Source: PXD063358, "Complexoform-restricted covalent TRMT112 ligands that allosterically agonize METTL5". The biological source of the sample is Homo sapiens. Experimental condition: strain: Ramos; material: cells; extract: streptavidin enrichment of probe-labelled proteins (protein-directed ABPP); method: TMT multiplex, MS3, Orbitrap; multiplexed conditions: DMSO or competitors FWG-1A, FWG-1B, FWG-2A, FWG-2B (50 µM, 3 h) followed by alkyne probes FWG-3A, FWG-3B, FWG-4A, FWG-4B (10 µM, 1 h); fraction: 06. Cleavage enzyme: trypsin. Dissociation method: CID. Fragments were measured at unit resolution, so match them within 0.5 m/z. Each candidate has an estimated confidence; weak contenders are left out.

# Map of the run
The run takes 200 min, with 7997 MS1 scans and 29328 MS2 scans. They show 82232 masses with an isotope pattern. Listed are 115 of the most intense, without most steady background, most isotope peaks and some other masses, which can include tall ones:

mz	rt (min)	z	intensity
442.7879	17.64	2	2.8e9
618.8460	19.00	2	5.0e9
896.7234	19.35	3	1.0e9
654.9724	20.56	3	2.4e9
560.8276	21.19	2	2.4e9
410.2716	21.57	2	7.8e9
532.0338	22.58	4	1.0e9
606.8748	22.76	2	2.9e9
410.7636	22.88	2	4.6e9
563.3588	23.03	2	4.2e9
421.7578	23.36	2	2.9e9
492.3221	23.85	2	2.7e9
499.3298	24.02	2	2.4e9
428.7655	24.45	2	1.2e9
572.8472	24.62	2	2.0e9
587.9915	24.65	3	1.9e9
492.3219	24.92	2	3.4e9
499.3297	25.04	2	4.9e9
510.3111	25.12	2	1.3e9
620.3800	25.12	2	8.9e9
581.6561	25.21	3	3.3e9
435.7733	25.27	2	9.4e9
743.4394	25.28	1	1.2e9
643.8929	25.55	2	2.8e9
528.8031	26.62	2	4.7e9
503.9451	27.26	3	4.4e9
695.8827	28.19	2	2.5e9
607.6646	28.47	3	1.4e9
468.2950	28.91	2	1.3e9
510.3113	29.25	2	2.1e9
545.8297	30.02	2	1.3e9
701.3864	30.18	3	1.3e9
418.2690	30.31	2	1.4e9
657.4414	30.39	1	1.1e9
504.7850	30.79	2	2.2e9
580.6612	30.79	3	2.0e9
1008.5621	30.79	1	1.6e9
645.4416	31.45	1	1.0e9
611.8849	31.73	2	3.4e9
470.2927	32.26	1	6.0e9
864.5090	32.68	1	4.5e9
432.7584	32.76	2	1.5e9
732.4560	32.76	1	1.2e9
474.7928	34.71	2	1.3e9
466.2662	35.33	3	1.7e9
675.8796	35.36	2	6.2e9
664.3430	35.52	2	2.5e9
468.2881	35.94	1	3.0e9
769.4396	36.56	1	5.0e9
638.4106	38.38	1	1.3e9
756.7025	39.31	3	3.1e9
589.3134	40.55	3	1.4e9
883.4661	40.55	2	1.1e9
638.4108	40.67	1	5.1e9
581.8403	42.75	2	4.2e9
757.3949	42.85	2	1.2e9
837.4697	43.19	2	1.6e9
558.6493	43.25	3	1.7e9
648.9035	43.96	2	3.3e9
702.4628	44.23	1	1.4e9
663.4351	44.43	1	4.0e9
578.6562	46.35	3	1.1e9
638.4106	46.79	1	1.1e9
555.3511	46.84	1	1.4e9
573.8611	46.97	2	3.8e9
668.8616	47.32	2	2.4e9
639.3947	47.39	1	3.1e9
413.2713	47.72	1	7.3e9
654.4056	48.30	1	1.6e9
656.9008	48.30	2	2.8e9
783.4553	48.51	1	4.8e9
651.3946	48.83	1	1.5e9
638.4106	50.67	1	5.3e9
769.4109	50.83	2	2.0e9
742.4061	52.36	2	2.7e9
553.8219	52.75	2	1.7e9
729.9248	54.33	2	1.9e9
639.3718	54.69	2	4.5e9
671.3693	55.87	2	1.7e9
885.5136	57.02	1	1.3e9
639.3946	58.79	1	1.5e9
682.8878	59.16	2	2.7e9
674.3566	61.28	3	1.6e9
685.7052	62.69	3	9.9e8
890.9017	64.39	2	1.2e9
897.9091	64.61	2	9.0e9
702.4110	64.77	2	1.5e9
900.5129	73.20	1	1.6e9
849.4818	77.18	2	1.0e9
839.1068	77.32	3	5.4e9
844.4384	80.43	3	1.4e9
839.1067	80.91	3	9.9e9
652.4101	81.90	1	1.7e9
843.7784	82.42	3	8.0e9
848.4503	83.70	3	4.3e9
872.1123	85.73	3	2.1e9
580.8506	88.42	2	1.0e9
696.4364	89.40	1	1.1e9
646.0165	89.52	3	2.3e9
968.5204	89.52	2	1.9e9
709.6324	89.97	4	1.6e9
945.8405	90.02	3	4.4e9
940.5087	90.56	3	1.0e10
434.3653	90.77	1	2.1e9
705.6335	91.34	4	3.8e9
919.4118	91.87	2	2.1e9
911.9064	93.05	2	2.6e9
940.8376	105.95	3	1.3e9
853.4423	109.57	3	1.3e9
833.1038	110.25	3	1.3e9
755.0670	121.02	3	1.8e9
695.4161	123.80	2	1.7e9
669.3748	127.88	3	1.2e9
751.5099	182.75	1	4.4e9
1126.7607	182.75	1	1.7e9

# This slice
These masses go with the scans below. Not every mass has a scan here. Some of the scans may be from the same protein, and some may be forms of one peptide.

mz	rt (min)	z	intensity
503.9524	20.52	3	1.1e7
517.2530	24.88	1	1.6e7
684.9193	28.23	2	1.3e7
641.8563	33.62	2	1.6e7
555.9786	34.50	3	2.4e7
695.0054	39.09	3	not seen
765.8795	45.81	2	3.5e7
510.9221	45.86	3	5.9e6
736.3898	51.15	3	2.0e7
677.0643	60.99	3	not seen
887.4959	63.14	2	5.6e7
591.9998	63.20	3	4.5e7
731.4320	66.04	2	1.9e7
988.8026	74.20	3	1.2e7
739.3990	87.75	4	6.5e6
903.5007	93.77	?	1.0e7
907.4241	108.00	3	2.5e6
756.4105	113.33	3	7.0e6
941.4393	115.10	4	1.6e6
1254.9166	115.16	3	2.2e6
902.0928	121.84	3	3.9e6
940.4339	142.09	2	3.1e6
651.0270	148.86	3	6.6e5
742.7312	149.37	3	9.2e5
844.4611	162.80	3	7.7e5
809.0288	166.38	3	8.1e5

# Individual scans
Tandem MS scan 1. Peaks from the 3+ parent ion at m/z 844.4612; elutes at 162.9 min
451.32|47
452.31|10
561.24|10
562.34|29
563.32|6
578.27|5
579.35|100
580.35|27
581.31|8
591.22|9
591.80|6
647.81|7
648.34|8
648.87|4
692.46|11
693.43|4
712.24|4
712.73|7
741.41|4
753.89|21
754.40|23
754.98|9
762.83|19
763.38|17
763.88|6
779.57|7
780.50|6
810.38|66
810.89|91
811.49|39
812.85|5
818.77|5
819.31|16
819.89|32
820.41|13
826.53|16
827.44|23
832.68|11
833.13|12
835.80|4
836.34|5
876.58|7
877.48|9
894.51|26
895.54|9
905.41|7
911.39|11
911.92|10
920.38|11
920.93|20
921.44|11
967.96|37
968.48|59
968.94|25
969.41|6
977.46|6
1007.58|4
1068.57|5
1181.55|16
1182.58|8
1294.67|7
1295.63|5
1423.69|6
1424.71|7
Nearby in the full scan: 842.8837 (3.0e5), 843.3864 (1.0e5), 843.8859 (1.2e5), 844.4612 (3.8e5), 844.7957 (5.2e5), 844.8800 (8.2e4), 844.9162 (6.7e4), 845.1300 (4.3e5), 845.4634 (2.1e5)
Explained peaks: 451.32 -> y1 +K[TMTpro] | 579.35 -> y2 +Q | 692.46 -> y3 +L | 779.57 -> y4 +S | 894.51 -> y5 +D | 1007.58 -> y6 +I | 648.34 -> b3 +[TMTpro]-VEN[Deamidated] | 905.41 -> b6 +GAE | 1068.57 -> b7 +Y | 1181.55 -> b8 +I | 591.22 -> b8++ | 1294.67 -> b9 +L | 647.81 -> b9++ | 1423.69 -> b10 +E | 762.83 -> b11++ +T | 819.89 -> b12++ +I | 920.93 -> b14++ +DS | 562.34 -> y2-NH3 | 876.58 -> y5-H2O | 753.89 -> b11-H2O++ | 810.38 -> b12-H2O++ | 911.39 -> b14-H2O++ | 967.96 -> b15-H2O++ | 452.31 -> y1 13C | 563.32 -> y2-NH3 13C | 580.35 -> y2 13C | 693.43 -> y3 13C | 895.54 -> y5 13C | 1182.58 -> b8 13C | 1295.63 -> b9 13C
Peptide matches:
- [TMTpro]-VEN[Deamidated]GAEYILETIDSLQK[TMTpro], 95%

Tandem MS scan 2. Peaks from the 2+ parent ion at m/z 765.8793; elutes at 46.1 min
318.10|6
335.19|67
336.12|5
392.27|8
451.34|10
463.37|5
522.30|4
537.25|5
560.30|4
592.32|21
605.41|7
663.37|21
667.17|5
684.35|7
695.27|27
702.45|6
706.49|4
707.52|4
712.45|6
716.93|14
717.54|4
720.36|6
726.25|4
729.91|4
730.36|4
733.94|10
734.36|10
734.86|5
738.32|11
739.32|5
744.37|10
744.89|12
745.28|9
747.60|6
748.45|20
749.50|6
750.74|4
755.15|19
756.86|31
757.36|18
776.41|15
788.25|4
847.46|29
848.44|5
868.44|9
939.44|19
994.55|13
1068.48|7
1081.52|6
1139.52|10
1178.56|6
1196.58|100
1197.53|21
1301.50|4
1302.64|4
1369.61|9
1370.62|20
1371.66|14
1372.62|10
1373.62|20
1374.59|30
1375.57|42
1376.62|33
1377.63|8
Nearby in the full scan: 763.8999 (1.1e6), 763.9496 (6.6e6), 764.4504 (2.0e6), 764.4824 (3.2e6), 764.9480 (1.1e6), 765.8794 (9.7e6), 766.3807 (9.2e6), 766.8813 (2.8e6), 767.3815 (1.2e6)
Explained peaks: 335.19 -> y2 +C[Carbamidomethyl]R | 537.25 -> y4 +SD | 684.35 -> y5 +F | 868.44 -> y7 +LA | 939.44 -> y8 +A | 1068.48 -> y9 +E | 1139.52 -> y10 +A | 392.27 -> b1 +[TMTpro]-S | 463.37 -> b2 +A | 592.32 -> b3 +E | 663.37 -> b4 +A | 776.41 -> b5 +L | 847.46 -> b6 +A | 994.55 -> b7 +F | 1081.52 -> b8 +S | 1196.58 -> b9 +D | 318.10 -> y2-NH3 | 667.17 -> y5-NH3 | 738.32 -> y6-NH3 | 1178.56 -> b9-H2O | 748.45 -> a5 | 756.86 -> p-H2O++ | 739.32 -> y6-NH3 13C | 848.44 -> b6 13C | 1197.53 -> b9 13C
Peptide matches:
- [TMTpro]-SAEALAFSDC[Carbamidomethyl]R, 99%

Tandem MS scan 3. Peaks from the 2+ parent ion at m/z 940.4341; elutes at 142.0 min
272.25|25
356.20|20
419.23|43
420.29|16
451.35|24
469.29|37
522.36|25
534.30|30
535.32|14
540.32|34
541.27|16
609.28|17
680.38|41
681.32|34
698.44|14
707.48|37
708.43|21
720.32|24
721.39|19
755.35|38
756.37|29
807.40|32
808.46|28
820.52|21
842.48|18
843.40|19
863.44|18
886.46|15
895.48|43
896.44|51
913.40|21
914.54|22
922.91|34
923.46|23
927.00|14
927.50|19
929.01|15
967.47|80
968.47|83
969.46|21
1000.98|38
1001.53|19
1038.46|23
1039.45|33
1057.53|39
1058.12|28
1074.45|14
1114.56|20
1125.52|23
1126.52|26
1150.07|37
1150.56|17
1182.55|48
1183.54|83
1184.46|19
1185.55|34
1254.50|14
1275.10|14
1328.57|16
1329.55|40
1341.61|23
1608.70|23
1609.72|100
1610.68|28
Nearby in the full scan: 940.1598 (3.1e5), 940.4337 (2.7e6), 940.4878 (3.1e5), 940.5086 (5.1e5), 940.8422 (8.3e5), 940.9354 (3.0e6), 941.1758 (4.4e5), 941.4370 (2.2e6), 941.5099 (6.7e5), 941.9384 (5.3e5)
Explained peaks: 272.25 -> y2 +PR | 419.23 -> y3 +F | 534.30 -> y4 +D | 720.32 -> y5 +W | 807.40 -> y6 +S | 967.47 -> y7 +C[Carbamidomethyl] | 1038.46 -> y8 +A | 1125.52 -> y9 +S | 1182.55 -> y10 +G | 356.20 -> b3 +[Acetyl]-AEL | 469.29 -> b4 +L | 540.32 -> b5 +A | 698.44 -> b7 +SA | 755.35 -> b8 +G | 842.48 -> b9 +S | 913.40 -> b10 +A | 1608.70 -> b15 | 451.35 -> b4-H2O | 522.36 -> b5-H2O | 609.28 -> b6-H2O | 680.38 -> b7-H2O | 895.48 -> b10-H2O | 1328.57 -> b13-H2O | 420.29 -> y3 13C | 535.32 -> y4 13C | 541.27 -> b5 13C
Peptide matches:
- [Acetyl]-AELLASAGSAC[Carbamidomethyl]SWDFPR, 99%

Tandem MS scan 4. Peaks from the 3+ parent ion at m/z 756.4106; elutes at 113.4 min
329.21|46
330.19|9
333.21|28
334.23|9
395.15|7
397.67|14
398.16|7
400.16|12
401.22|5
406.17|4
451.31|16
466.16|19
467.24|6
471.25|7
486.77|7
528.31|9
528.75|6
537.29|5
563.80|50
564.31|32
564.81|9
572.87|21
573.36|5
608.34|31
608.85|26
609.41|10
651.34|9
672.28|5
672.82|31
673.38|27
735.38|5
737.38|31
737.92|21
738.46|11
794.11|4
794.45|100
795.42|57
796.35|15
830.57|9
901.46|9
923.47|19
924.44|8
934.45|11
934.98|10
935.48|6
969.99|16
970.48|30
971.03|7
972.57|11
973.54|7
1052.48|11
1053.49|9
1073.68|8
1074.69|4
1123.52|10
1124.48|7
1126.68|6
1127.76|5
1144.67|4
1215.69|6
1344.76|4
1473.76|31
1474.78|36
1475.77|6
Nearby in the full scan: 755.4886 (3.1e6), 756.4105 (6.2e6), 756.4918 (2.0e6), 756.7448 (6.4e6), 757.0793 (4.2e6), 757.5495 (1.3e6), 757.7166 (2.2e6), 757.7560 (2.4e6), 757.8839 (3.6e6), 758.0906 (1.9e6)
Explained peaks: 329.21 -> y3 +PGR | 400.16 -> y4 +A | 471.25 -> y5 +A | 794.45 -> y8 +PPE | 397.67 -> y8++ | 923.47 -> y9 +E | 1052.48 -> y10 +E | 1123.52 -> y11 +A | 830.57 -> b5 | 901.46 -> b6 +A | 451.31 -> b6++ | 972.57 -> b7 +A | 486.77 -> b7++ | 1073.68 -> b8 +T | 537.29 -> b8++ | 1144.67 -> b9 +A | 572.87 -> b9++ | 1215.69 -> b10 +A | 608.34 -> b10++ | 1344.76 -> b11 +E | 672.82 -> b11++ | 1473.76 -> b12 +E | 737.38 -> b12++ | 934.45 -> b16++ | 970.48 -> b17++ +A | 1126.68 -> b9-H2O | 795.42 -> y8 13C | 924.44 -> y9 13C | 973.54 -> b7 13C | 1053.49 -> y10 13C | 1074.69 -> b8 13C | 1124.48 -> y11 13C | 1127.76 -> b9-H2O 13C
Peptide matches:
- [TMTpro]-LLEAVAATAAEEPPEAAPGR, 99%

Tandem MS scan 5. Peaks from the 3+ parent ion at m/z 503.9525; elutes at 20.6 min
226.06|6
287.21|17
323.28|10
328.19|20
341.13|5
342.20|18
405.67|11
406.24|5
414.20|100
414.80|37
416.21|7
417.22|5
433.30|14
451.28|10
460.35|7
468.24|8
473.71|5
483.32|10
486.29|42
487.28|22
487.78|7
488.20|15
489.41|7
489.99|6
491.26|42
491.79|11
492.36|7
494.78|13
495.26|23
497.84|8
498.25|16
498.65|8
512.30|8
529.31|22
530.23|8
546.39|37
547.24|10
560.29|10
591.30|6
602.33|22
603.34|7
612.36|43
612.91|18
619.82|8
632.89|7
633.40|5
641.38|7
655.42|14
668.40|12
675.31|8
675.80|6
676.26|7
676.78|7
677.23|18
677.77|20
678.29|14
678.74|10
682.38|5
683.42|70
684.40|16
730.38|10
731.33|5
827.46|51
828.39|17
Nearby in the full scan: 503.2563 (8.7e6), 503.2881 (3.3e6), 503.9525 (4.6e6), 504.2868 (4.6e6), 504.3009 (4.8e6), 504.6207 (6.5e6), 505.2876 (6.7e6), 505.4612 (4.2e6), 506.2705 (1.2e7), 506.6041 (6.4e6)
Explained peaks: 487.28 -> y4 | 602.33 -> y5 +D | 730.38 -> y6 +Q | 827.46 -> y7 +P | 414.20 -> y7++ | 433.30 -> b1 +[TMTpro]-Q | 546.39 -> b2 +L | 683.42 -> b3 +H | 342.20 -> b3++ | 512.30 -> b6++ +PQD | 632.89 -> b8++ +IQ | 668.40 -> b9++ +A | 529.31 -> b2-NH3 | 655.42 -> a3 | 498.25 -> p-H2O+++ | 530.23 -> b2-NH3 13C | 547.24 -> b2 13C | 603.34 -> y5 13C | 684.40 -> b3 13C | 731.33 -> y6 13C | 828.39 -> y7 13C
Peptide matches:
- [TMTpro]-QLHPQDIQAR, 99%

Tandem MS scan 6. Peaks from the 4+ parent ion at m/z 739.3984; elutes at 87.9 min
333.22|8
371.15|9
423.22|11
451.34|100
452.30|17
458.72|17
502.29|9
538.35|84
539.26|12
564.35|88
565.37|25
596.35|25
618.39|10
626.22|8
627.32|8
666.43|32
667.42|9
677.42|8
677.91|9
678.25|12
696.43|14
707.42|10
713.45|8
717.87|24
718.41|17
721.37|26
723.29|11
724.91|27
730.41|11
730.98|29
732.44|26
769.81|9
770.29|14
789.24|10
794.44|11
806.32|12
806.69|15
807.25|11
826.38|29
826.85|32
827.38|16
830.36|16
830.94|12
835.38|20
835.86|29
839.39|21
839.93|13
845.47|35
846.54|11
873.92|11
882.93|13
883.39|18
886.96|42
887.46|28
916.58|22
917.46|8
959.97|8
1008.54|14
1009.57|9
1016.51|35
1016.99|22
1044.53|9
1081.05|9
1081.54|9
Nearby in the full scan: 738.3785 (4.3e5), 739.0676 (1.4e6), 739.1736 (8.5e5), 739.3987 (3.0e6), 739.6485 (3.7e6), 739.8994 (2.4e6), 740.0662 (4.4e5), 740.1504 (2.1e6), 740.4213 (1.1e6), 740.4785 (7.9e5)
Explained peaks: 451.34 -> y1 +K[TMTpro] | 538.35 -> y2 +S | 666.43 -> y3 +Q | 794.44 -> y4 +Q | 618.39 -> b3 +[TMTpro]-EAL | 732.44 -> b4 +N | 845.47 -> b5 +L | 916.58 -> b6 +A | 1044.53 -> b7 +Q | 724.91 -> b10++ +M[Oxidation]QE | 839.39 -> b12++ +QT | 959.97 -> b14++ +LQ | 1016.51 -> b15++ +L | 1081.05 -> b16++ +E | 886.96 -> b13-H2O++ | 452.30 -> y1 13C | 539.26 -> y2 13C | 667.42 -> y3 13C | 846.54 -> b5 13C | 917.46 -> b6 13C
Peptide matches:
- [TMTpro]-EALNLAQM[Oxidation]QEQTLQLEQQSK[TMTpro], 99%

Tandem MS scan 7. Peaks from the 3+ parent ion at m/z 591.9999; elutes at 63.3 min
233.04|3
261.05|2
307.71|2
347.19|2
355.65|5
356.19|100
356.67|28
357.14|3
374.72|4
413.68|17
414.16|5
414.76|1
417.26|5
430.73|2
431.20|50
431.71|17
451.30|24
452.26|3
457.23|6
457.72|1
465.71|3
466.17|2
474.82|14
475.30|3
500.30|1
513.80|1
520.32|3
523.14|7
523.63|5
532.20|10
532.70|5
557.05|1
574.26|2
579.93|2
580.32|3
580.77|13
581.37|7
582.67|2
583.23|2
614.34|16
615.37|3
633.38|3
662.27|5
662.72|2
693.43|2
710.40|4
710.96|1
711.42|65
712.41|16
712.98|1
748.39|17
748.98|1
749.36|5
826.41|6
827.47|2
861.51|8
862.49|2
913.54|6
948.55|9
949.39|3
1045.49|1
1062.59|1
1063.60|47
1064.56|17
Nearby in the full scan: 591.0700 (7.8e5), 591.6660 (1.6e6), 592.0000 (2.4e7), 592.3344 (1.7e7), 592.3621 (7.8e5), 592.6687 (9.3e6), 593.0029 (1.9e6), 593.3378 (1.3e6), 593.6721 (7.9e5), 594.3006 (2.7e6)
Explained peaks: 451.30 -> y1 +K[TMTpro] | 614.34 -> y2 +Y | 711.42 -> y3 +P | 356.19 -> y3++ | 826.41 -> y4 +D | 413.68 -> y4++ | 913.54 -> y5 +S | 457.23 -> y5++ | 520.32 -> b2 +[TMTpro]-SQ | 633.38 -> b3 +L | 748.39 -> b4 +D | 861.51 -> b5 +I | 431.20 -> b5++ | 948.55 -> b6 +S | 474.82 -> b6++ | 1063.60 -> b7 +D | 532.20 -> b7++ | 580.77 -> b8++ +P | 662.27 -> b9++ +Y | 465.71 -> b6-H2O++ | 452.26 -> y1 13C | 712.41 -> y3 13C | 827.47 -> y4 13C | 862.49 -> b5 13C | 949.39 -> b6 13C | 1064.56 -> b7 13C
Peptide matches:
- [TMTpro]-SQLDISDPYK[TMTpro], 99%

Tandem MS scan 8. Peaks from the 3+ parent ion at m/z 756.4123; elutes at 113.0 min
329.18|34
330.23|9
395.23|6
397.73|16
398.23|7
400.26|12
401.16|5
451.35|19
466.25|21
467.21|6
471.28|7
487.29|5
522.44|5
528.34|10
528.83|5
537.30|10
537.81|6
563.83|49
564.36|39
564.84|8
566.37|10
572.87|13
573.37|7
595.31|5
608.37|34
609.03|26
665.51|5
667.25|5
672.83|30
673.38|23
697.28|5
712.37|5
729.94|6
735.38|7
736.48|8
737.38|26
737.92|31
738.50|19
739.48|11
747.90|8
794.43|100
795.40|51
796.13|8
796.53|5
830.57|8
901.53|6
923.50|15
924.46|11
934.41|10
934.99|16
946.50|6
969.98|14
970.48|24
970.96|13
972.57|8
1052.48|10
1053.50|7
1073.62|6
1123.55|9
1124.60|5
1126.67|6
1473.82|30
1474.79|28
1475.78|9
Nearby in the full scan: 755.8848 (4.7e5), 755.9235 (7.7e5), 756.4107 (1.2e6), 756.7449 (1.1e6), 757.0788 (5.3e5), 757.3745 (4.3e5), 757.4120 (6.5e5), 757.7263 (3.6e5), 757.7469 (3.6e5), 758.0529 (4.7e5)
Same precursor as scan 4 and at about the same time. Recurring here: scan 4's y3, y4, y5, y8, y8++, y9, y10 and y11.
Explained peaks: 329.18 -> y3 +PGR | 400.26 -> y4 +A | 471.28 -> y5 +A | 697.28 -> y7 +PE | 794.43 -> y8 +P | 397.73 -> y8++ | 923.50 -> y9 +E | 1052.48 -> y10 +E | 1123.55 -> y11 +A | 830.57 -> b5 | 901.53 -> b6 +A | 451.35 -> b6++ | 972.57 -> b7 +A | 1073.62 -> b8 +T | 537.30 -> b8++ | 572.87 -> b9++ +A | 608.37 -> b10++ +A | 672.83 -> b11++ +E | 1473.82 -> b12 +E | 737.38 -> b12++ | 934.99 -> b16++ | 970.48 -> b17++ +A | 1126.67 -> b9-H2O | 401.16 -> y4 13C | 795.40 -> y8 13C | 924.46 -> y9 13C | 1053.50 -> y10 13C | 1124.60 -> y11 13C | 1474.79 -> b12 13C
Peptide matches:
- [TMTpro]-LLEAVAATAAEEPPEAAPGR, 99%

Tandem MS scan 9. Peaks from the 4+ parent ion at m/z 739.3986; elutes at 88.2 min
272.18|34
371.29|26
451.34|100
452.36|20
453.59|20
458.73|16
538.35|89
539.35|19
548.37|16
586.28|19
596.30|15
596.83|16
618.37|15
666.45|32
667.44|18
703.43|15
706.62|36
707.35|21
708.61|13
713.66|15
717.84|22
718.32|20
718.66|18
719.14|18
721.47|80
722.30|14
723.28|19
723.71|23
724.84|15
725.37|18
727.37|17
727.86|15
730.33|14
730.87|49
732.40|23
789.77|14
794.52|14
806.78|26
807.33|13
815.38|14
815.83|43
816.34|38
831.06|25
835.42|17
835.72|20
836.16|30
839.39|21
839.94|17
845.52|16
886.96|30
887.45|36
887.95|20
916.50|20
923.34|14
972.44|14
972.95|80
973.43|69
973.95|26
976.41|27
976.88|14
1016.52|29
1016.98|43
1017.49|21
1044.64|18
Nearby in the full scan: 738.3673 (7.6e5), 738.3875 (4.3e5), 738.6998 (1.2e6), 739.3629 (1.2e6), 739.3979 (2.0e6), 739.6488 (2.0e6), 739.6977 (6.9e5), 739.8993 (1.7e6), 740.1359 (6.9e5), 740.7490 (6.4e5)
The same precursor as scan 6 and at about the same time. The peaks in common include that scan's b6, b7, b12++, b15++, y1, y2, y3 and y4.
Explained peaks: 451.34 -> y1 +K[TMTpro] | 538.35 -> y2 +S | 666.45 -> y3 +Q | 794.52 -> y4 +Q | 923.34 -> y5 +E | 618.37 -> b3 +[TMTpro]-EAL | 732.40 -> b4 +N | 845.52 -> b5 +L | 916.50 -> b6 +A | 1044.64 -> b7 +Q | 839.39 -> b12++ | 1016.98 -> b15++ +LQL | 452.36 -> y1 13C | 539.35 -> y2 13C | 667.44 -> y3 13C
Peptide matches:
- [TMTpro]-EALNLAQM[Oxidation]QEQTLQLEQQSK[TMTpro], 99%

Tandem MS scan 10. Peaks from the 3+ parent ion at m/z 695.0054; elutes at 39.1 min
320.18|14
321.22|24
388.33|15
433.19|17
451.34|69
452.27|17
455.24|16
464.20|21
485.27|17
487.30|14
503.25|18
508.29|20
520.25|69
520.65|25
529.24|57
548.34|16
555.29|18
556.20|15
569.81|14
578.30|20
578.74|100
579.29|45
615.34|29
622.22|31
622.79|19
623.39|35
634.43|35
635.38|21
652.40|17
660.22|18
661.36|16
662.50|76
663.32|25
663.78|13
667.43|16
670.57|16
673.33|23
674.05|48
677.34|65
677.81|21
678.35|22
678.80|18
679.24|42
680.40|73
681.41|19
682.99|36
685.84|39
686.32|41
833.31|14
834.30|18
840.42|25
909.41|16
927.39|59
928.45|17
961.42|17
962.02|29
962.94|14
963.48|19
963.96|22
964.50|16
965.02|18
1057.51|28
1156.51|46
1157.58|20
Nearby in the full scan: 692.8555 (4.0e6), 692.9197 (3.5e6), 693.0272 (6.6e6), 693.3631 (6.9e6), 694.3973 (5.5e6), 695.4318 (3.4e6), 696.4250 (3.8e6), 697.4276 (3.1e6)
Explained peaks: 451.34 -> y1 +K[TMTpro] | 508.29 -> y2 +G | 623.39 -> y3 +N[Deamidated] | 680.40 -> y4 +G | 840.42 -> y5 +C[Carbamidomethyl] | 927.39 -> y6 +S | 464.20 -> y6++ | 548.34 -> b3 +[TMTpro]-GGE | 1057.51 -> b8 | 529.24 -> b8++ | 1156.51 -> b9 +V | 578.74 -> b9++ | 622.22 -> b10++ +S | 909.41 -> y6-H2O | 677.34 -> b4-H2O | 569.81 -> b9-H2O++ | 520.25 -> a3 or b8-H2O++ | 452.27 -> y1 13C | 681.41 -> y4 13C | 928.45 -> y6 13C | 1157.58 -> b9 13C
Peptide matches:
- [TMTpro]-GGEFGM[Oxidation]SAVSC[Carbamidomethyl]GN[Deamidated]GK[TMTpro], 98%

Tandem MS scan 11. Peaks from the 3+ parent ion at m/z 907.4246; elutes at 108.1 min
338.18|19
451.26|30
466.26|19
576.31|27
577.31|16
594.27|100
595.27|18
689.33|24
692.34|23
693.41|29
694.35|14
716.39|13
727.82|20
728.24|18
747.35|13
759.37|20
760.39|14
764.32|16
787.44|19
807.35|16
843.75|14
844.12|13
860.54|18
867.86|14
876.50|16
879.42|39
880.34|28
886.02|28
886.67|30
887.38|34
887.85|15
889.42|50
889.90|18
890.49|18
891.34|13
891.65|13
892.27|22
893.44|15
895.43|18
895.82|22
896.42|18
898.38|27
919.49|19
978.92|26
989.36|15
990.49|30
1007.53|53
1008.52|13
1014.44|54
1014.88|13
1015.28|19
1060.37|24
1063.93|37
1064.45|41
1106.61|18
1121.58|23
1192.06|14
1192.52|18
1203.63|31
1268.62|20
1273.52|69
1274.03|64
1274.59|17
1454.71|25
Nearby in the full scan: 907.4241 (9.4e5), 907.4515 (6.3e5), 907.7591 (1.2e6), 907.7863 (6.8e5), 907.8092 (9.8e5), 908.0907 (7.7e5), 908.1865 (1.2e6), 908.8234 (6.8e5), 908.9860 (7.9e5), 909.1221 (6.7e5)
Explained peaks: 338.18 -> y2 +YR | 466.26 -> y3 +Q | 594.27 -> y4 +Q | 693.41 -> y5 +V | 764.32 -> y6 +A | 879.42 -> y7 +D | 1007.53 -> y8 +Q | 1106.61 -> y9 +V | 576.31 -> b3 +[TMTpro]-DGV | 689.33 -> b4 +L | 919.49 -> b6 +TE | 990.49 -> b7 +A | 1121.58 -> b8 +M | 1268.62 -> b9 +M[Oxidation] | 692.34 -> b10++ +D | 1454.71 -> b11 +A | 727.82 -> b11++ | 978.92 -> b15++ | 1014.44 -> b16++ +A | 1064.45 -> b17++ +V | 1192.52 -> b19++ +QQ | 1273.52 -> b20++ +Y | 747.35 -> y6-NH3 | 595.27 -> y4 13C | 694.35 -> y5 13C | 880.34 -> y7 13C | 1008.52 -> y8 13C
Peptide matches:
- [TMTpro]-DGVLTEAMM[Oxidation]DAC[Carbamidomethyl]VQDAVQQYR, 85%
- [TMTpro]-DGVLTEAM[Oxidation]MDAC[Carbamidomethyl]VQDAVQQYR, 15%

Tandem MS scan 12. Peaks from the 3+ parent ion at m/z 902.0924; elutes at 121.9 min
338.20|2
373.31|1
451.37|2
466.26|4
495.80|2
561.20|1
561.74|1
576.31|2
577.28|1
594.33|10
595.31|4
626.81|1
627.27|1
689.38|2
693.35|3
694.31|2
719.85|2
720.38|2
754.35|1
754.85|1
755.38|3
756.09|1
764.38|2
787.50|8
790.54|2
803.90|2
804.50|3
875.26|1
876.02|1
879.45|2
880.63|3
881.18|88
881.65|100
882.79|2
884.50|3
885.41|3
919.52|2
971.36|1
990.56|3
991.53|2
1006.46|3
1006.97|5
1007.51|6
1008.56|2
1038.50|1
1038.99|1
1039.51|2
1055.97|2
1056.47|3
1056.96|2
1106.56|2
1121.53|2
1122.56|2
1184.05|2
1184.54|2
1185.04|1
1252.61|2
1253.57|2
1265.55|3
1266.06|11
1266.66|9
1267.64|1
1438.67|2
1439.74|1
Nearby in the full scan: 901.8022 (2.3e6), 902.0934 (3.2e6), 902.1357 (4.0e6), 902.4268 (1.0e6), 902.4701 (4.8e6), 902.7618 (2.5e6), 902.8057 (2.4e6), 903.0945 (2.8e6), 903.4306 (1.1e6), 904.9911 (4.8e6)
Relative to scan 11, the neutral mass is about 16.00 Da lighter. Recurring here: that scan's b7, b8, y2, y3, y4, y5, y7 and y8. Moved by the same mass, divided by the ion's charge: that scan's b9 to 1252.61, b11 to 1438.67, b11++ to 719.85, b16++ to 1006.46.
Explained peaks: 338.20 -> y2 +YR | 466.26 -> y3 +Q | 594.33 -> y4 +Q | 693.35 -> y5 +V | 879.45 -> y7 +DA | 1007.51 -> y8 +Q | 1266.66 -> y10 +C[Carbamidomethyl]V | 990.56 -> b7 | 1121.53 -> b8 +M | 1252.61 -> b9 +M | 1438.67 -> b11 +DA | 719.85 -> b11++ | 1006.46 -> b16++ | 1266.06 -> b20++ | 884.50 -> y15-H2O++ | 595.31 -> y4 13C | 694.31 -> y5 13C | 991.53 -> b7 13C | 1122.56 -> b8 13C | 1253.57 -> b9 13C | 1267.64 -> y10 13C | 1439.74 -> b11 13C
Peptide matches:
- [TMTpro]-DGVLTEAMMDAC[Carbamidomethyl]VQDAVQQYR, 99%

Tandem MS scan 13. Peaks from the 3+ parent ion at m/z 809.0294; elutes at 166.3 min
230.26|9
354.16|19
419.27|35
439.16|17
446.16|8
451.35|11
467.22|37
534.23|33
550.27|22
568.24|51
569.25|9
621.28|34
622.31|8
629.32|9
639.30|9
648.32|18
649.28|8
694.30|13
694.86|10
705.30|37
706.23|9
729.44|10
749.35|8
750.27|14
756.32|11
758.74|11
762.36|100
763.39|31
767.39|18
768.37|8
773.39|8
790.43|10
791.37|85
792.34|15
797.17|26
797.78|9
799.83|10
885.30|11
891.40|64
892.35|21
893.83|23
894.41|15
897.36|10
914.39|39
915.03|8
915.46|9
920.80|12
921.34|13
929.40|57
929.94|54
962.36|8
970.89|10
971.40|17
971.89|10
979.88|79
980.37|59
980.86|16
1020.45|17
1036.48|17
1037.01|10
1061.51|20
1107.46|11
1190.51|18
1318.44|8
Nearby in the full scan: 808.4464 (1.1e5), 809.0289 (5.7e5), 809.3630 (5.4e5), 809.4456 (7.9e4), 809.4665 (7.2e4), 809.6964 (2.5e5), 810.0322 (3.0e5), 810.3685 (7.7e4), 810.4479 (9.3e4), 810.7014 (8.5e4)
Explained peaks: no ion series assigned
Peptide matches: no reliable match

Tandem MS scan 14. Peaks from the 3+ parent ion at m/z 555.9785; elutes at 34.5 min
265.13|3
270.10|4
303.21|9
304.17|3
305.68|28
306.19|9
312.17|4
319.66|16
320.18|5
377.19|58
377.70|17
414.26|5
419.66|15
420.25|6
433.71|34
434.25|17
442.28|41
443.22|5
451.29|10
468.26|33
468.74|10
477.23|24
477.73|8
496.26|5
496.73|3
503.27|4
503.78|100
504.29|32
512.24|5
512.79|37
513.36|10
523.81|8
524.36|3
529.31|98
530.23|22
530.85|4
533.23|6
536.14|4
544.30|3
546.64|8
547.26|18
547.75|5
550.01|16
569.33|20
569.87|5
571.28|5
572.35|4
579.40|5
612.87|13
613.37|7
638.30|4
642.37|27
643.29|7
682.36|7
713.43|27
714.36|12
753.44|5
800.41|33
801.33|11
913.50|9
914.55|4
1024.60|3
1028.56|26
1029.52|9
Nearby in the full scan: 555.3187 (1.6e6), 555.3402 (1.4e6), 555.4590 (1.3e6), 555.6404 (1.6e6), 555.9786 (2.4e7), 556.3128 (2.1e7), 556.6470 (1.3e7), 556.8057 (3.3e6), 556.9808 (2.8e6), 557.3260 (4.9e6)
Explained peaks: 303.21 -> y2 +QR | 529.31 -> y4 +PE | 265.13 -> y4++ | 642.37 -> y5 +I | 713.43 -> y6 +A | 800.41 -> y7 +S | 913.50 -> y8 +I | 1028.56 -> y9 +D | 612.87 -> y11++ +PV | 442.28 -> b1 +[TMTpro]-H | 638.30 -> b3 +PV | 319.66 -> b3++ | 753.44 -> b4 +D | 377.19 -> b4++ | 433.71 -> b5++ +I | 477.23 -> b6++ +S | 1024.60 -> b7 +A | 512.79 -> b7++ | 569.33 -> b8++ +I | 682.36 -> b10++ +PE | 512.24 -> y4-NH3 | 468.26 -> b6-H2O++ | 503.78 -> b7-H2O++ | 550.01 -> p-H2O+++ | 443.22 -> b1 13C | 530.23 -> y4 13C | 643.29 -> y5 13C | 714.36 -> y6 13C | 801.33 -> y7 13C | 914.55 -> y8 13C | 1029.52 -> y9 13C
Peptide matches:
- [TMTpro]-HPVDISAIPEQR, 99%

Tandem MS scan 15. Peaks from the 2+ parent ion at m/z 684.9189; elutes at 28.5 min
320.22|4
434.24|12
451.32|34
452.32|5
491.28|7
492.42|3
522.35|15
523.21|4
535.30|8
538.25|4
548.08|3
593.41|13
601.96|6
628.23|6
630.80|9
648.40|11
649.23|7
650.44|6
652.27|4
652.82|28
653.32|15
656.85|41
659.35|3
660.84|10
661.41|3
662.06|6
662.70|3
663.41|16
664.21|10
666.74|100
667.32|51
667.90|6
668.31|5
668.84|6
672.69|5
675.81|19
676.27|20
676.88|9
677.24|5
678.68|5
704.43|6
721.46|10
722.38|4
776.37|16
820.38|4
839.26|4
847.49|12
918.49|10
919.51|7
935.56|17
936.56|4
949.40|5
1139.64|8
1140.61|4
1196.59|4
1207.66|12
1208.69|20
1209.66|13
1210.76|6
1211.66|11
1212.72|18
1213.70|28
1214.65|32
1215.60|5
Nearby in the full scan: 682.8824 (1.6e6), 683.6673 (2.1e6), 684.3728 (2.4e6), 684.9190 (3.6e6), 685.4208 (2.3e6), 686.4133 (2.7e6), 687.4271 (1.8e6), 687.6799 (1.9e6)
Explained peaks: 451.32 -> y1 +K[TMTpro] | 522.35 -> y2 +A | 593.41 -> y3 +A | 721.46 -> y4 +Q | 935.56 -> y6 +TI | 434.24 -> b1 +[TMTpro]-E | 535.30 -> b2 +T | 648.40 -> b3 +I | 776.37 -> b4 +Q | 847.49 -> b5 +A | 918.49 -> b6 +A | 704.43 -> y4-NH3 | 675.81 -> p-H2O++ | 452.32 -> y1 13C | 523.21 -> y2 13C | 722.38 -> y4 13C | 919.51 -> b6 13C | 936.56 -> y6 13C
Peptide matches:
- [TMTpro]-ETIQAAK[TMTpro], 99%

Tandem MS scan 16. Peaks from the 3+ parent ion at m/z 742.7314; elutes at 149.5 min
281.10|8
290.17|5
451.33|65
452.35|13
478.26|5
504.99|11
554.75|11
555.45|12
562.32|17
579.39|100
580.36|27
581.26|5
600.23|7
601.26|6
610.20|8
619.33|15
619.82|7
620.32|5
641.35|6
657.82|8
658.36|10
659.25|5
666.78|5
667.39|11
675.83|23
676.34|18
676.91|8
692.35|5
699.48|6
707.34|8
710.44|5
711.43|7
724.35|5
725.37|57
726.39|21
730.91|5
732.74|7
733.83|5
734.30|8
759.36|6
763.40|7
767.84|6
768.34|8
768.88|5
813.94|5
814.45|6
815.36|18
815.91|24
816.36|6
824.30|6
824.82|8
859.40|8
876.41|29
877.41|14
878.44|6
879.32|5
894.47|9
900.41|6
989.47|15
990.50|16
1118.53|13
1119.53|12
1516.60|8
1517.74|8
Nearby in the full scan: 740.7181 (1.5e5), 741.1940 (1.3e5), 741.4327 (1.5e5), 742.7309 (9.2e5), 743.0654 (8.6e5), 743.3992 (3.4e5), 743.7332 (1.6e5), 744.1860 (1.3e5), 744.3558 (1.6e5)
Relative to scan 1, this peptide measures about 305.19 Da lighter. Recurring here: scan 1's y1, y2, y3 and y5. Shifted by that mass: scan 1's b6 to 600.23, b7 to 763.40, b8 to 876.41, b9 to 989.47, b10 to 1118.53.
Explained peaks: 451.33 -> y1 +K[TMTpro] | 579.39 -> y2 +Q | 290.17 -> y2++ | 692.35 -> y3 +L | 894.47 -> y5 +DS | 554.75 -> y7++ +TI | 619.33 -> y8++ +E | 675.83 -> y9++ +L | 814.45 -> y11++ +YI | 600.23 -> b6 | 763.40 -> b7 +Y | 876.41 -> b8 +I | 989.47 -> b9 +L | 1118.53 -> b10 +E | 610.20 -> b11++ +T | 724.35 -> b13++ +ID | 767.84 -> b14++ +S | 562.32 -> y2-NH3 | 859.40 -> b8-NH3 | 657.82 -> b12-H2O++ | 815.36 -> b15-H2O++ | 990.50 -> y15-H2O++ or y6-NH3 | 452.35 -> y1 13C | 580.36 -> y2 13C | 877.41 -> b8 13C | 1119.53 -> b10 13C
Peptide matches:
- VENGAEYILETIDSLQK[TMTpro], 99%

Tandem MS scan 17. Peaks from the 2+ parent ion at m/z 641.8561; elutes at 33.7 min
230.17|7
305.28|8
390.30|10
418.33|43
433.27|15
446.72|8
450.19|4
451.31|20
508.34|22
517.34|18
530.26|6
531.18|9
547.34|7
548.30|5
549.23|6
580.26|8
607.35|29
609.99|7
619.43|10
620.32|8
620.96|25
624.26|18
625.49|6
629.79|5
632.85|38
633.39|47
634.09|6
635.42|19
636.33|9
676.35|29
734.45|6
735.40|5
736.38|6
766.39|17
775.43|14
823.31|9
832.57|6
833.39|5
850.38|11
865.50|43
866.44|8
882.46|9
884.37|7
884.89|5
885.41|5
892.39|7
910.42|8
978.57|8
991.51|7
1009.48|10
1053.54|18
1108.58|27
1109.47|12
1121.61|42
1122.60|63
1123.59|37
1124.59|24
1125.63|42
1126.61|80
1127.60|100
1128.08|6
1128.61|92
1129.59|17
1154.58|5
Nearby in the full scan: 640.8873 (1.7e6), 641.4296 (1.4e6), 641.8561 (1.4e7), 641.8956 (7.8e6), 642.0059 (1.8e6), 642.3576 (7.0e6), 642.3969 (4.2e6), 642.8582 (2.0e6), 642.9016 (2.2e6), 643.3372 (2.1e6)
Explained peaks: 607.35 -> y5 | 736.38 -> y6 +E | 850.38 -> y7 +N | 433.27 -> b1 +[TMTpro]-Q | 547.34 -> b2 +N | 676.35 -> b3 +E | 823.31 -> b4 +F | 910.42 -> b5 +S | 1009.48 -> b6 +V | 1108.58 -> b7 +V | 832.57 -> y7-H2O | 530.26 -> b2-NH3 | 892.39 -> b5-H2O | 991.51 -> b6-H2O | 882.46 -> a5 | 632.85 -> p-H2O++ | 1109.47 -> b7 13C
Peptide matches:
- [TMTpro]-QNEFSVVR, 95%

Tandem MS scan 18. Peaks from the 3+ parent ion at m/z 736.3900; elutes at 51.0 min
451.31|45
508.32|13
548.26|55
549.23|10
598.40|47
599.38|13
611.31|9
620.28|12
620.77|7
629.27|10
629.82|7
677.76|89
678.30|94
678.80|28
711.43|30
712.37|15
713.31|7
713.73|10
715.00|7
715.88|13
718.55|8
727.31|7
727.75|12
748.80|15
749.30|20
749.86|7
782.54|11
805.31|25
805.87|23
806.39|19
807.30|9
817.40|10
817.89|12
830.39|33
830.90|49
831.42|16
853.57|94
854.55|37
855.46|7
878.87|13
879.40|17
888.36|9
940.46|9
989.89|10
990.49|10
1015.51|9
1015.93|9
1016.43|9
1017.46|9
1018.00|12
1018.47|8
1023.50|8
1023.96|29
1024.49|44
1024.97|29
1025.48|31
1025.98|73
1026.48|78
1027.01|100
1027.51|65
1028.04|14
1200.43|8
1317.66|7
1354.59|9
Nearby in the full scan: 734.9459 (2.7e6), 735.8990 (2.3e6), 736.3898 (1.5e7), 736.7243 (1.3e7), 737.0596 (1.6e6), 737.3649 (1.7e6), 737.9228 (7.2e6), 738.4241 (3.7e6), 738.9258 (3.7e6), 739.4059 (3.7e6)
Explained peaks: 451.31 -> y1 +K[TMTpro] | 598.40 -> y2 +F | 711.43 -> y3 +L | 782.54 -> y4 +A | 853.57 -> y5 +A | 830.90 -> y11++ | 888.36 -> y12++ +D | 548.26 -> b2 +[TMTpro]-QD | 620.28 -> b7++ | 1354.59 -> b8 +D | 678.30 -> b8++ | 805.31 -> b11++ +AAL | 611.31 -> b7-H2O++ | 748.80 -> b10++ or y10++ | 878.87 -> b12++ or y12-H2O++ | 599.38 -> y2 13C | 712.37 -> y3 13C | 854.55 -> y5 13C
Peptide matches:
- [TMTpro]-QDYNREEDAALFK[TMTpro], 99%

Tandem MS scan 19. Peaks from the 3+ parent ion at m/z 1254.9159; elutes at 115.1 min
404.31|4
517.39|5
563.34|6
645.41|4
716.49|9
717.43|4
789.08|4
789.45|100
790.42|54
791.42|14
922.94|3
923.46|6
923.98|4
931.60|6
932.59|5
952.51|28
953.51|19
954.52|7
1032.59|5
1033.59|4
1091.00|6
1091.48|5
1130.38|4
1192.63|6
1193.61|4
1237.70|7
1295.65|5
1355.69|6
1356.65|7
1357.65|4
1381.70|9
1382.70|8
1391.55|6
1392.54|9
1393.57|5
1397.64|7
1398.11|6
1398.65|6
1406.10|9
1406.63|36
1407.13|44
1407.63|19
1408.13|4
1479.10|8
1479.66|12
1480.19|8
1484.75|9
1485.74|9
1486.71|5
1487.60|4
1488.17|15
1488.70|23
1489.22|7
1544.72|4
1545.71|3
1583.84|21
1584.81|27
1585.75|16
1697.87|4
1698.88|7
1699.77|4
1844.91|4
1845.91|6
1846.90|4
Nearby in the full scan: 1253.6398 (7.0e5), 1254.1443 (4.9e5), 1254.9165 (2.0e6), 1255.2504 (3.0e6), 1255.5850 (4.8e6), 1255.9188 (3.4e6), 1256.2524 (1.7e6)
Explained peaks: 563.34 -> y5 | 789.45 -> y7 +PE | 952.51 -> y8 +Y | 1381.70 -> y12 | 1544.72 -> y13 +Y | 404.31 -> b1 +[TMTpro]-V | 517.39 -> b2 +I | 645.41 -> b4 +GA | 716.49 -> b5 +A | 931.60 -> b7 +SQ | 1032.59 -> b8 +T | 1192.63 -> b9 +C[Carbamidomethyl] | 1355.69 -> b10 +Y | 1484.75 -> b11 +E | 1583.84 -> b12 +V | 1697.87 -> b13 +N | 1844.91 -> b14 +F | 1406.63 -> b23++ | 1488.17 -> b24++ +Y | 717.43 -> b5 13C | 790.42 -> y7 13C | 932.59 -> b7 13C | 953.51 -> y8 13C | 1193.61 -> b9 13C | 1382.70 -> y12 13C | 1485.74 -> b11 13C | 1545.71 -> y13 13C
Peptide matches:
- [TMTpro]-VIGAASQTC[Carbamidomethyl]YEVNFDDGSYSDNLYPESITSR, 99%

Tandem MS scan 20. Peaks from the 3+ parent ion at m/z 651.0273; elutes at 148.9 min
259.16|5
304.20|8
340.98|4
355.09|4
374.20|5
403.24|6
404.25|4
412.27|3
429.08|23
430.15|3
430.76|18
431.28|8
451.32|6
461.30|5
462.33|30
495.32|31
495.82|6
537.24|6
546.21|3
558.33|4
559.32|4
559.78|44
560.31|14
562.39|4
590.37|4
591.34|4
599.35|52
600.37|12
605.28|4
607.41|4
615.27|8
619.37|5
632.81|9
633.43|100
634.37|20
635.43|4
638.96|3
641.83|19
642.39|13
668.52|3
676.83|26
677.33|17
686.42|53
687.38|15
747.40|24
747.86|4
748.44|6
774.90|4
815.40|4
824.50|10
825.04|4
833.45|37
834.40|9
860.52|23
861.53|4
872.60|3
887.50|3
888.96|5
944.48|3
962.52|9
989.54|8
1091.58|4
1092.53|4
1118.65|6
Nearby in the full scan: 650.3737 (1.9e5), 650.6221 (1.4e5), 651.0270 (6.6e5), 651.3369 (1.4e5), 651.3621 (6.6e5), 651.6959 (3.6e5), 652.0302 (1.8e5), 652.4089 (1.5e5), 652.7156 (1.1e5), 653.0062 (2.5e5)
Explained peaks: 304.20 -> y2 +ER | 403.24 -> y3 +V | 599.35 -> y5 +PV | 686.42 -> y6 +S | 833.45 -> y7 +F | 962.52 -> y8 +E | 1091.58 -> y9 +E | 546.21 -> y9++ | 747.40 -> b4 | 860.52 -> b5 +L | 430.76 -> b5++ | 989.54 -> b6 +E | 495.32 -> b6++ | 1118.65 -> b7 +E | 559.78 -> b7++ | 633.43 -> b8++ +F | 676.83 -> b9++ +S | 824.50 -> b12++ +PVV | 888.96 -> b13++ +E | 944.48 -> y8-H2O | 600.37 -> y5 13C | 687.38 -> y6 13C | 834.40 -> y7 13C | 861.53 -> b5 13C | 1092.53 -> y9 13C
Peptide matches:
- [TMTpro]-VTELLEEFSPVVER, 99%

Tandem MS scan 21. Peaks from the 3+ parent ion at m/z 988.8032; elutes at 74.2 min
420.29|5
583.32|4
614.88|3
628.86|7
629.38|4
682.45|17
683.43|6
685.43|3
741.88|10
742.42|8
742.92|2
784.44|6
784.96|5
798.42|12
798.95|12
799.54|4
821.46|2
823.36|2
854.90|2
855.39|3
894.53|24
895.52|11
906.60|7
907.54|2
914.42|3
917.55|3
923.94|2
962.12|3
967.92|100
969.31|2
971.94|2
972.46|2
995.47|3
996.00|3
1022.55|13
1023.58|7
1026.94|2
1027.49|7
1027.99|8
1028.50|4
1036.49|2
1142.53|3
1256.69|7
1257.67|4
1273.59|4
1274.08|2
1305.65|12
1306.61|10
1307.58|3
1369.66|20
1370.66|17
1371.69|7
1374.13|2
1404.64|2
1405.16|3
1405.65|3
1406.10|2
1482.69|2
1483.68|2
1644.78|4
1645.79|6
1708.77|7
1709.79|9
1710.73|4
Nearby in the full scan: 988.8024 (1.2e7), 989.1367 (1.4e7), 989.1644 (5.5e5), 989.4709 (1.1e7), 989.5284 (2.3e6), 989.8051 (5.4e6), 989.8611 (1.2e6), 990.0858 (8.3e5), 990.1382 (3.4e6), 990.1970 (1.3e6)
Explained peaks: 821.46 -> y7 | 1369.66 -> y11 | 1708.77 -> y14 +PEI | 854.90 -> y14++ | 971.94 -> y16++ +PH | 420.29 -> b1 +[TMTpro]-D | 583.32 -> b2 +Y | 682.45 -> b3 +V | 894.53 -> b5 +PD | 1022.55 -> b6 +Q | 1256.69 -> b8 +PH | 628.86 -> b8++ | 798.42 -> b11++ +PEI | 741.88 -> y12++ or b10++ | 683.43 -> b3 13C | 895.52 -> b5 13C | 1023.58 -> b6 13C | 1257.67 -> b8 13C | 1370.66 -> y11 13C | 1709.79 -> y14 13C
Peptide matches:
- [TMTpro]-DYVPDQPHPEIPYQC[Carbamidomethyl]PM[Oxidation]TFGPR, 90%

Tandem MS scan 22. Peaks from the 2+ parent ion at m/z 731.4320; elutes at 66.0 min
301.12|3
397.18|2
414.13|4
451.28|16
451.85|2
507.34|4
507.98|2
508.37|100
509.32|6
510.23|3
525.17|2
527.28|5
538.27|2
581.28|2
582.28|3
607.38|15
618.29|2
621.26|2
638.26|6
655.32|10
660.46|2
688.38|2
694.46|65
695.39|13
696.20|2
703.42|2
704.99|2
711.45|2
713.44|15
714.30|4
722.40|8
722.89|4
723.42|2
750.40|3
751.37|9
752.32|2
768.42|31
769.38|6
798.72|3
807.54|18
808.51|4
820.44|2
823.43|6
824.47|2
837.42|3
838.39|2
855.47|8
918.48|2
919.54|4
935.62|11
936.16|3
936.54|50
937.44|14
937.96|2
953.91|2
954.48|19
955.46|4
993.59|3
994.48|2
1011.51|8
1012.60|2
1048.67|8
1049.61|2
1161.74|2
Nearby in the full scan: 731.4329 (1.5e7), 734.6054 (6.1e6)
Explained peaks: 451.28 -> y1 +K[TMTpro] | 508.37 -> y2 +G | 607.38 -> y3 +V | 694.46 -> y4 +S | 807.54 -> y5 +I | 935.62 -> y6 +Q | 1048.67 -> y7 +L | 301.12 -> b3 +NGE | 414.13 -> b4 +I | 527.28 -> b5 +L | 655.32 -> b6 +Q | 768.42 -> b7 +I | 855.47 -> b8 +S | 954.48 -> b9 +V | 1011.51 -> b10 +G | 638.26 -> b6-NH3 | 750.40 -> b7-H2O | 751.37 -> b7-NH3 | 837.42 -> b8-H2O | 936.54 -> b9-H2O | 993.59 -> b10-H2O | 722.40 -> p-H2O++ | 695.39 -> y4 13C | 752.32 -> b7-NH3 13C | 769.38 -> b7 13C | 808.51 -> y5 13C | 937.44 -> b9-H2O 13C | 955.46 -> b9 13C | 1012.60 -> b10 13C | 1049.61 -> y7 13C
Peptide matches:
- NGEILQISVGK[TMTpro], 99%

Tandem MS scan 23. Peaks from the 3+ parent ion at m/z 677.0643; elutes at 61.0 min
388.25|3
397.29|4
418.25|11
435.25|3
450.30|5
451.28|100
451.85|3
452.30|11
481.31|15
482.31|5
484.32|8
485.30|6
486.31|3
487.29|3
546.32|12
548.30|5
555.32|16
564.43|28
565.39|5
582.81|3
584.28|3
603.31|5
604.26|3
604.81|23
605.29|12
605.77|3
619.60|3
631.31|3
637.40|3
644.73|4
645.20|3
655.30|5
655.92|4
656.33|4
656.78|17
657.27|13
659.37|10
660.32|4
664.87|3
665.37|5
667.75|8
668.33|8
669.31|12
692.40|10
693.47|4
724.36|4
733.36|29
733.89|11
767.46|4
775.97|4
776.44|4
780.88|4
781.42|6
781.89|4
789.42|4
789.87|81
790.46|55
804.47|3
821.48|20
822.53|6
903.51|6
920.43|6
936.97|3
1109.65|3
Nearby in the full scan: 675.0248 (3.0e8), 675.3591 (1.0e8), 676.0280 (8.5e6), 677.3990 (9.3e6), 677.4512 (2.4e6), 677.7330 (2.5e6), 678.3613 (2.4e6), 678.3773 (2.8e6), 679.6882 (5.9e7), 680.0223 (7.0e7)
Explained peaks: 451.28 -> y1 +K[TMTpro] | 564.43 -> y2 +L | 692.40 -> y3 +Q | 821.48 -> y4 +E | 484.32 -> b5++ | 1109.65 -> b7 +AA | 555.32 -> b7++ | 604.81 -> b8++ +V | 789.87 -> b11++ +EQL | 804.47 -> y4-NH3 | 903.51 -> y5-NH3 | 546.32 -> b2 or y2-H2O | 733.36 -> b10++ or y10-H2O++ | 565.39 -> y2 13C | 693.47 -> y3 13C | 822.53 -> y4 13C
Peptide matches:
- LK[TMTpro]EYEAAVEQLK[TMTpro], 99%

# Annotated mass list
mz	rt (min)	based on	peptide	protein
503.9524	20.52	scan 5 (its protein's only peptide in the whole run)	[TMTpro]-QLHPQDIQAR	ANKLE1 (rests on one peptide)
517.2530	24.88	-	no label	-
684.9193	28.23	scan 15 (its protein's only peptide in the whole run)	[TMTpro]-ETIQAAK[TMTpro]	CDC7 (or a close relative) (rests on one peptide)
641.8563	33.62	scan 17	[TMTpro]-QNEFSVVR	SNX6
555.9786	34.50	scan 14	[TMTpro]-HPVDISAIPEQR	KDM4B
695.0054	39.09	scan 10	[TMTpro]-GGEFGM[Oxidation]SAVSC[Carbamidomethyl]GN[Deamidated]GK[TMTpro]	IRF4
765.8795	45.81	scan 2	[TMTpro]-SAEALAFSDC[Carbamidomethyl]R	IRF4
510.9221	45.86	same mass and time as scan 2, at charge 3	[TMTpro]-SAEALAFSDC[Carbamidomethyl]R	IRF4
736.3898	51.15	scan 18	[TMTpro]-QDYNREEDAALFK[TMTpro]	IRF4
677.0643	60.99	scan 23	LK[TMTpro]EYEAAVEQLK[TMTpro]	ATAD3B (or a close relative)
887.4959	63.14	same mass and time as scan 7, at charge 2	[TMTpro]-SQLDISDPYK[TMTpro]	IRF4
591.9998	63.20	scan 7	[TMTpro]-SQLDISDPYK[TMTpro]	IRF4
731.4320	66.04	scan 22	NGEILQISVGK[TMTpro]	TMX4
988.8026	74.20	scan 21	[TMTpro]-DYVPDQPHPEIPYQC[Carbamidomethyl]PM[Oxidation]TFGPR	IRF4
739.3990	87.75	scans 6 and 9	[TMTpro]-EALNLAQM[Oxidation]QEQTLQLEQQSK[TMTpro]	ATAD3B
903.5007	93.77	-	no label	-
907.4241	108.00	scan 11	[TMTpro]-DGVLTEAMM[Oxidation]DAC[Carbamidomethyl]VQDAVQQYR (site uncertain)	ATAD3B
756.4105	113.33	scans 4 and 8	[TMTpro]-LLEAVAATAAEEPPEAAPGR	SH2B2
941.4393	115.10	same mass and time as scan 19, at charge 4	[TMTpro]-VIGAASQTC[Carbamidomethyl]YEVNFDDGSYSDNLYPESITSR	KDM4B
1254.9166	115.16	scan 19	[TMTpro]-VIGAASQTC[Carbamidomethyl]YEVNFDDGSYSDNLYPESITSR	KDM4B
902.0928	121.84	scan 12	[TMTpro]-DGVLTEAMMDAC[Carbamidomethyl]VQDAVQQYR	ATAD3B
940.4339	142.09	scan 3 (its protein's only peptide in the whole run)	[Acetyl]-AELLASAGSAC[Carbamidomethyl]SWDFPR	TAP1 (rests on one peptide)
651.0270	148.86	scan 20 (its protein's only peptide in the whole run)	[TMTpro]-VTELLEEFSPVVER	POLI (rests on one peptide)
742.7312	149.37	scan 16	VENGAEYILETIDSLQK[TMTpro]	SH2B2
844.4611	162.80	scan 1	[TMTpro]-VEN[Deamidated]GAEYILETIDSLQK[TMTpro]	SH2B2
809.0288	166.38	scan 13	no label	-

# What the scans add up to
- Scans 1, 4, 8 and 16: 2 peptides of SH2B adapter protein 2 (SH2B2, O14492). These scans cover residues 278-294 and 602-621 of its 632 residues.
- Scans 2, 7, 10, 18 and 21: 5 peptides of Interferon regulatory factor 4 (IRF4, Q15306). These scans cover residues 9-23, 60-72, 114-123, 180-201 and 241-251 of its 451 residues.
- Scans 6, 9, 11, 12 and 23: 3 peptides of ATPase family AAA domain-containing protein 3B (ATAD3B, Q5T9A4). These scans cover residues 73-104 and 546-566 of its 648 residues. 1 of the peptides could also come from a close relative.
- Scans 14 and 19: 2 peptides of Lysine-specific demethylase 4B (KDM4B, O94953). These scans cover residues 836-847 and 939-969 of its 1096 residues.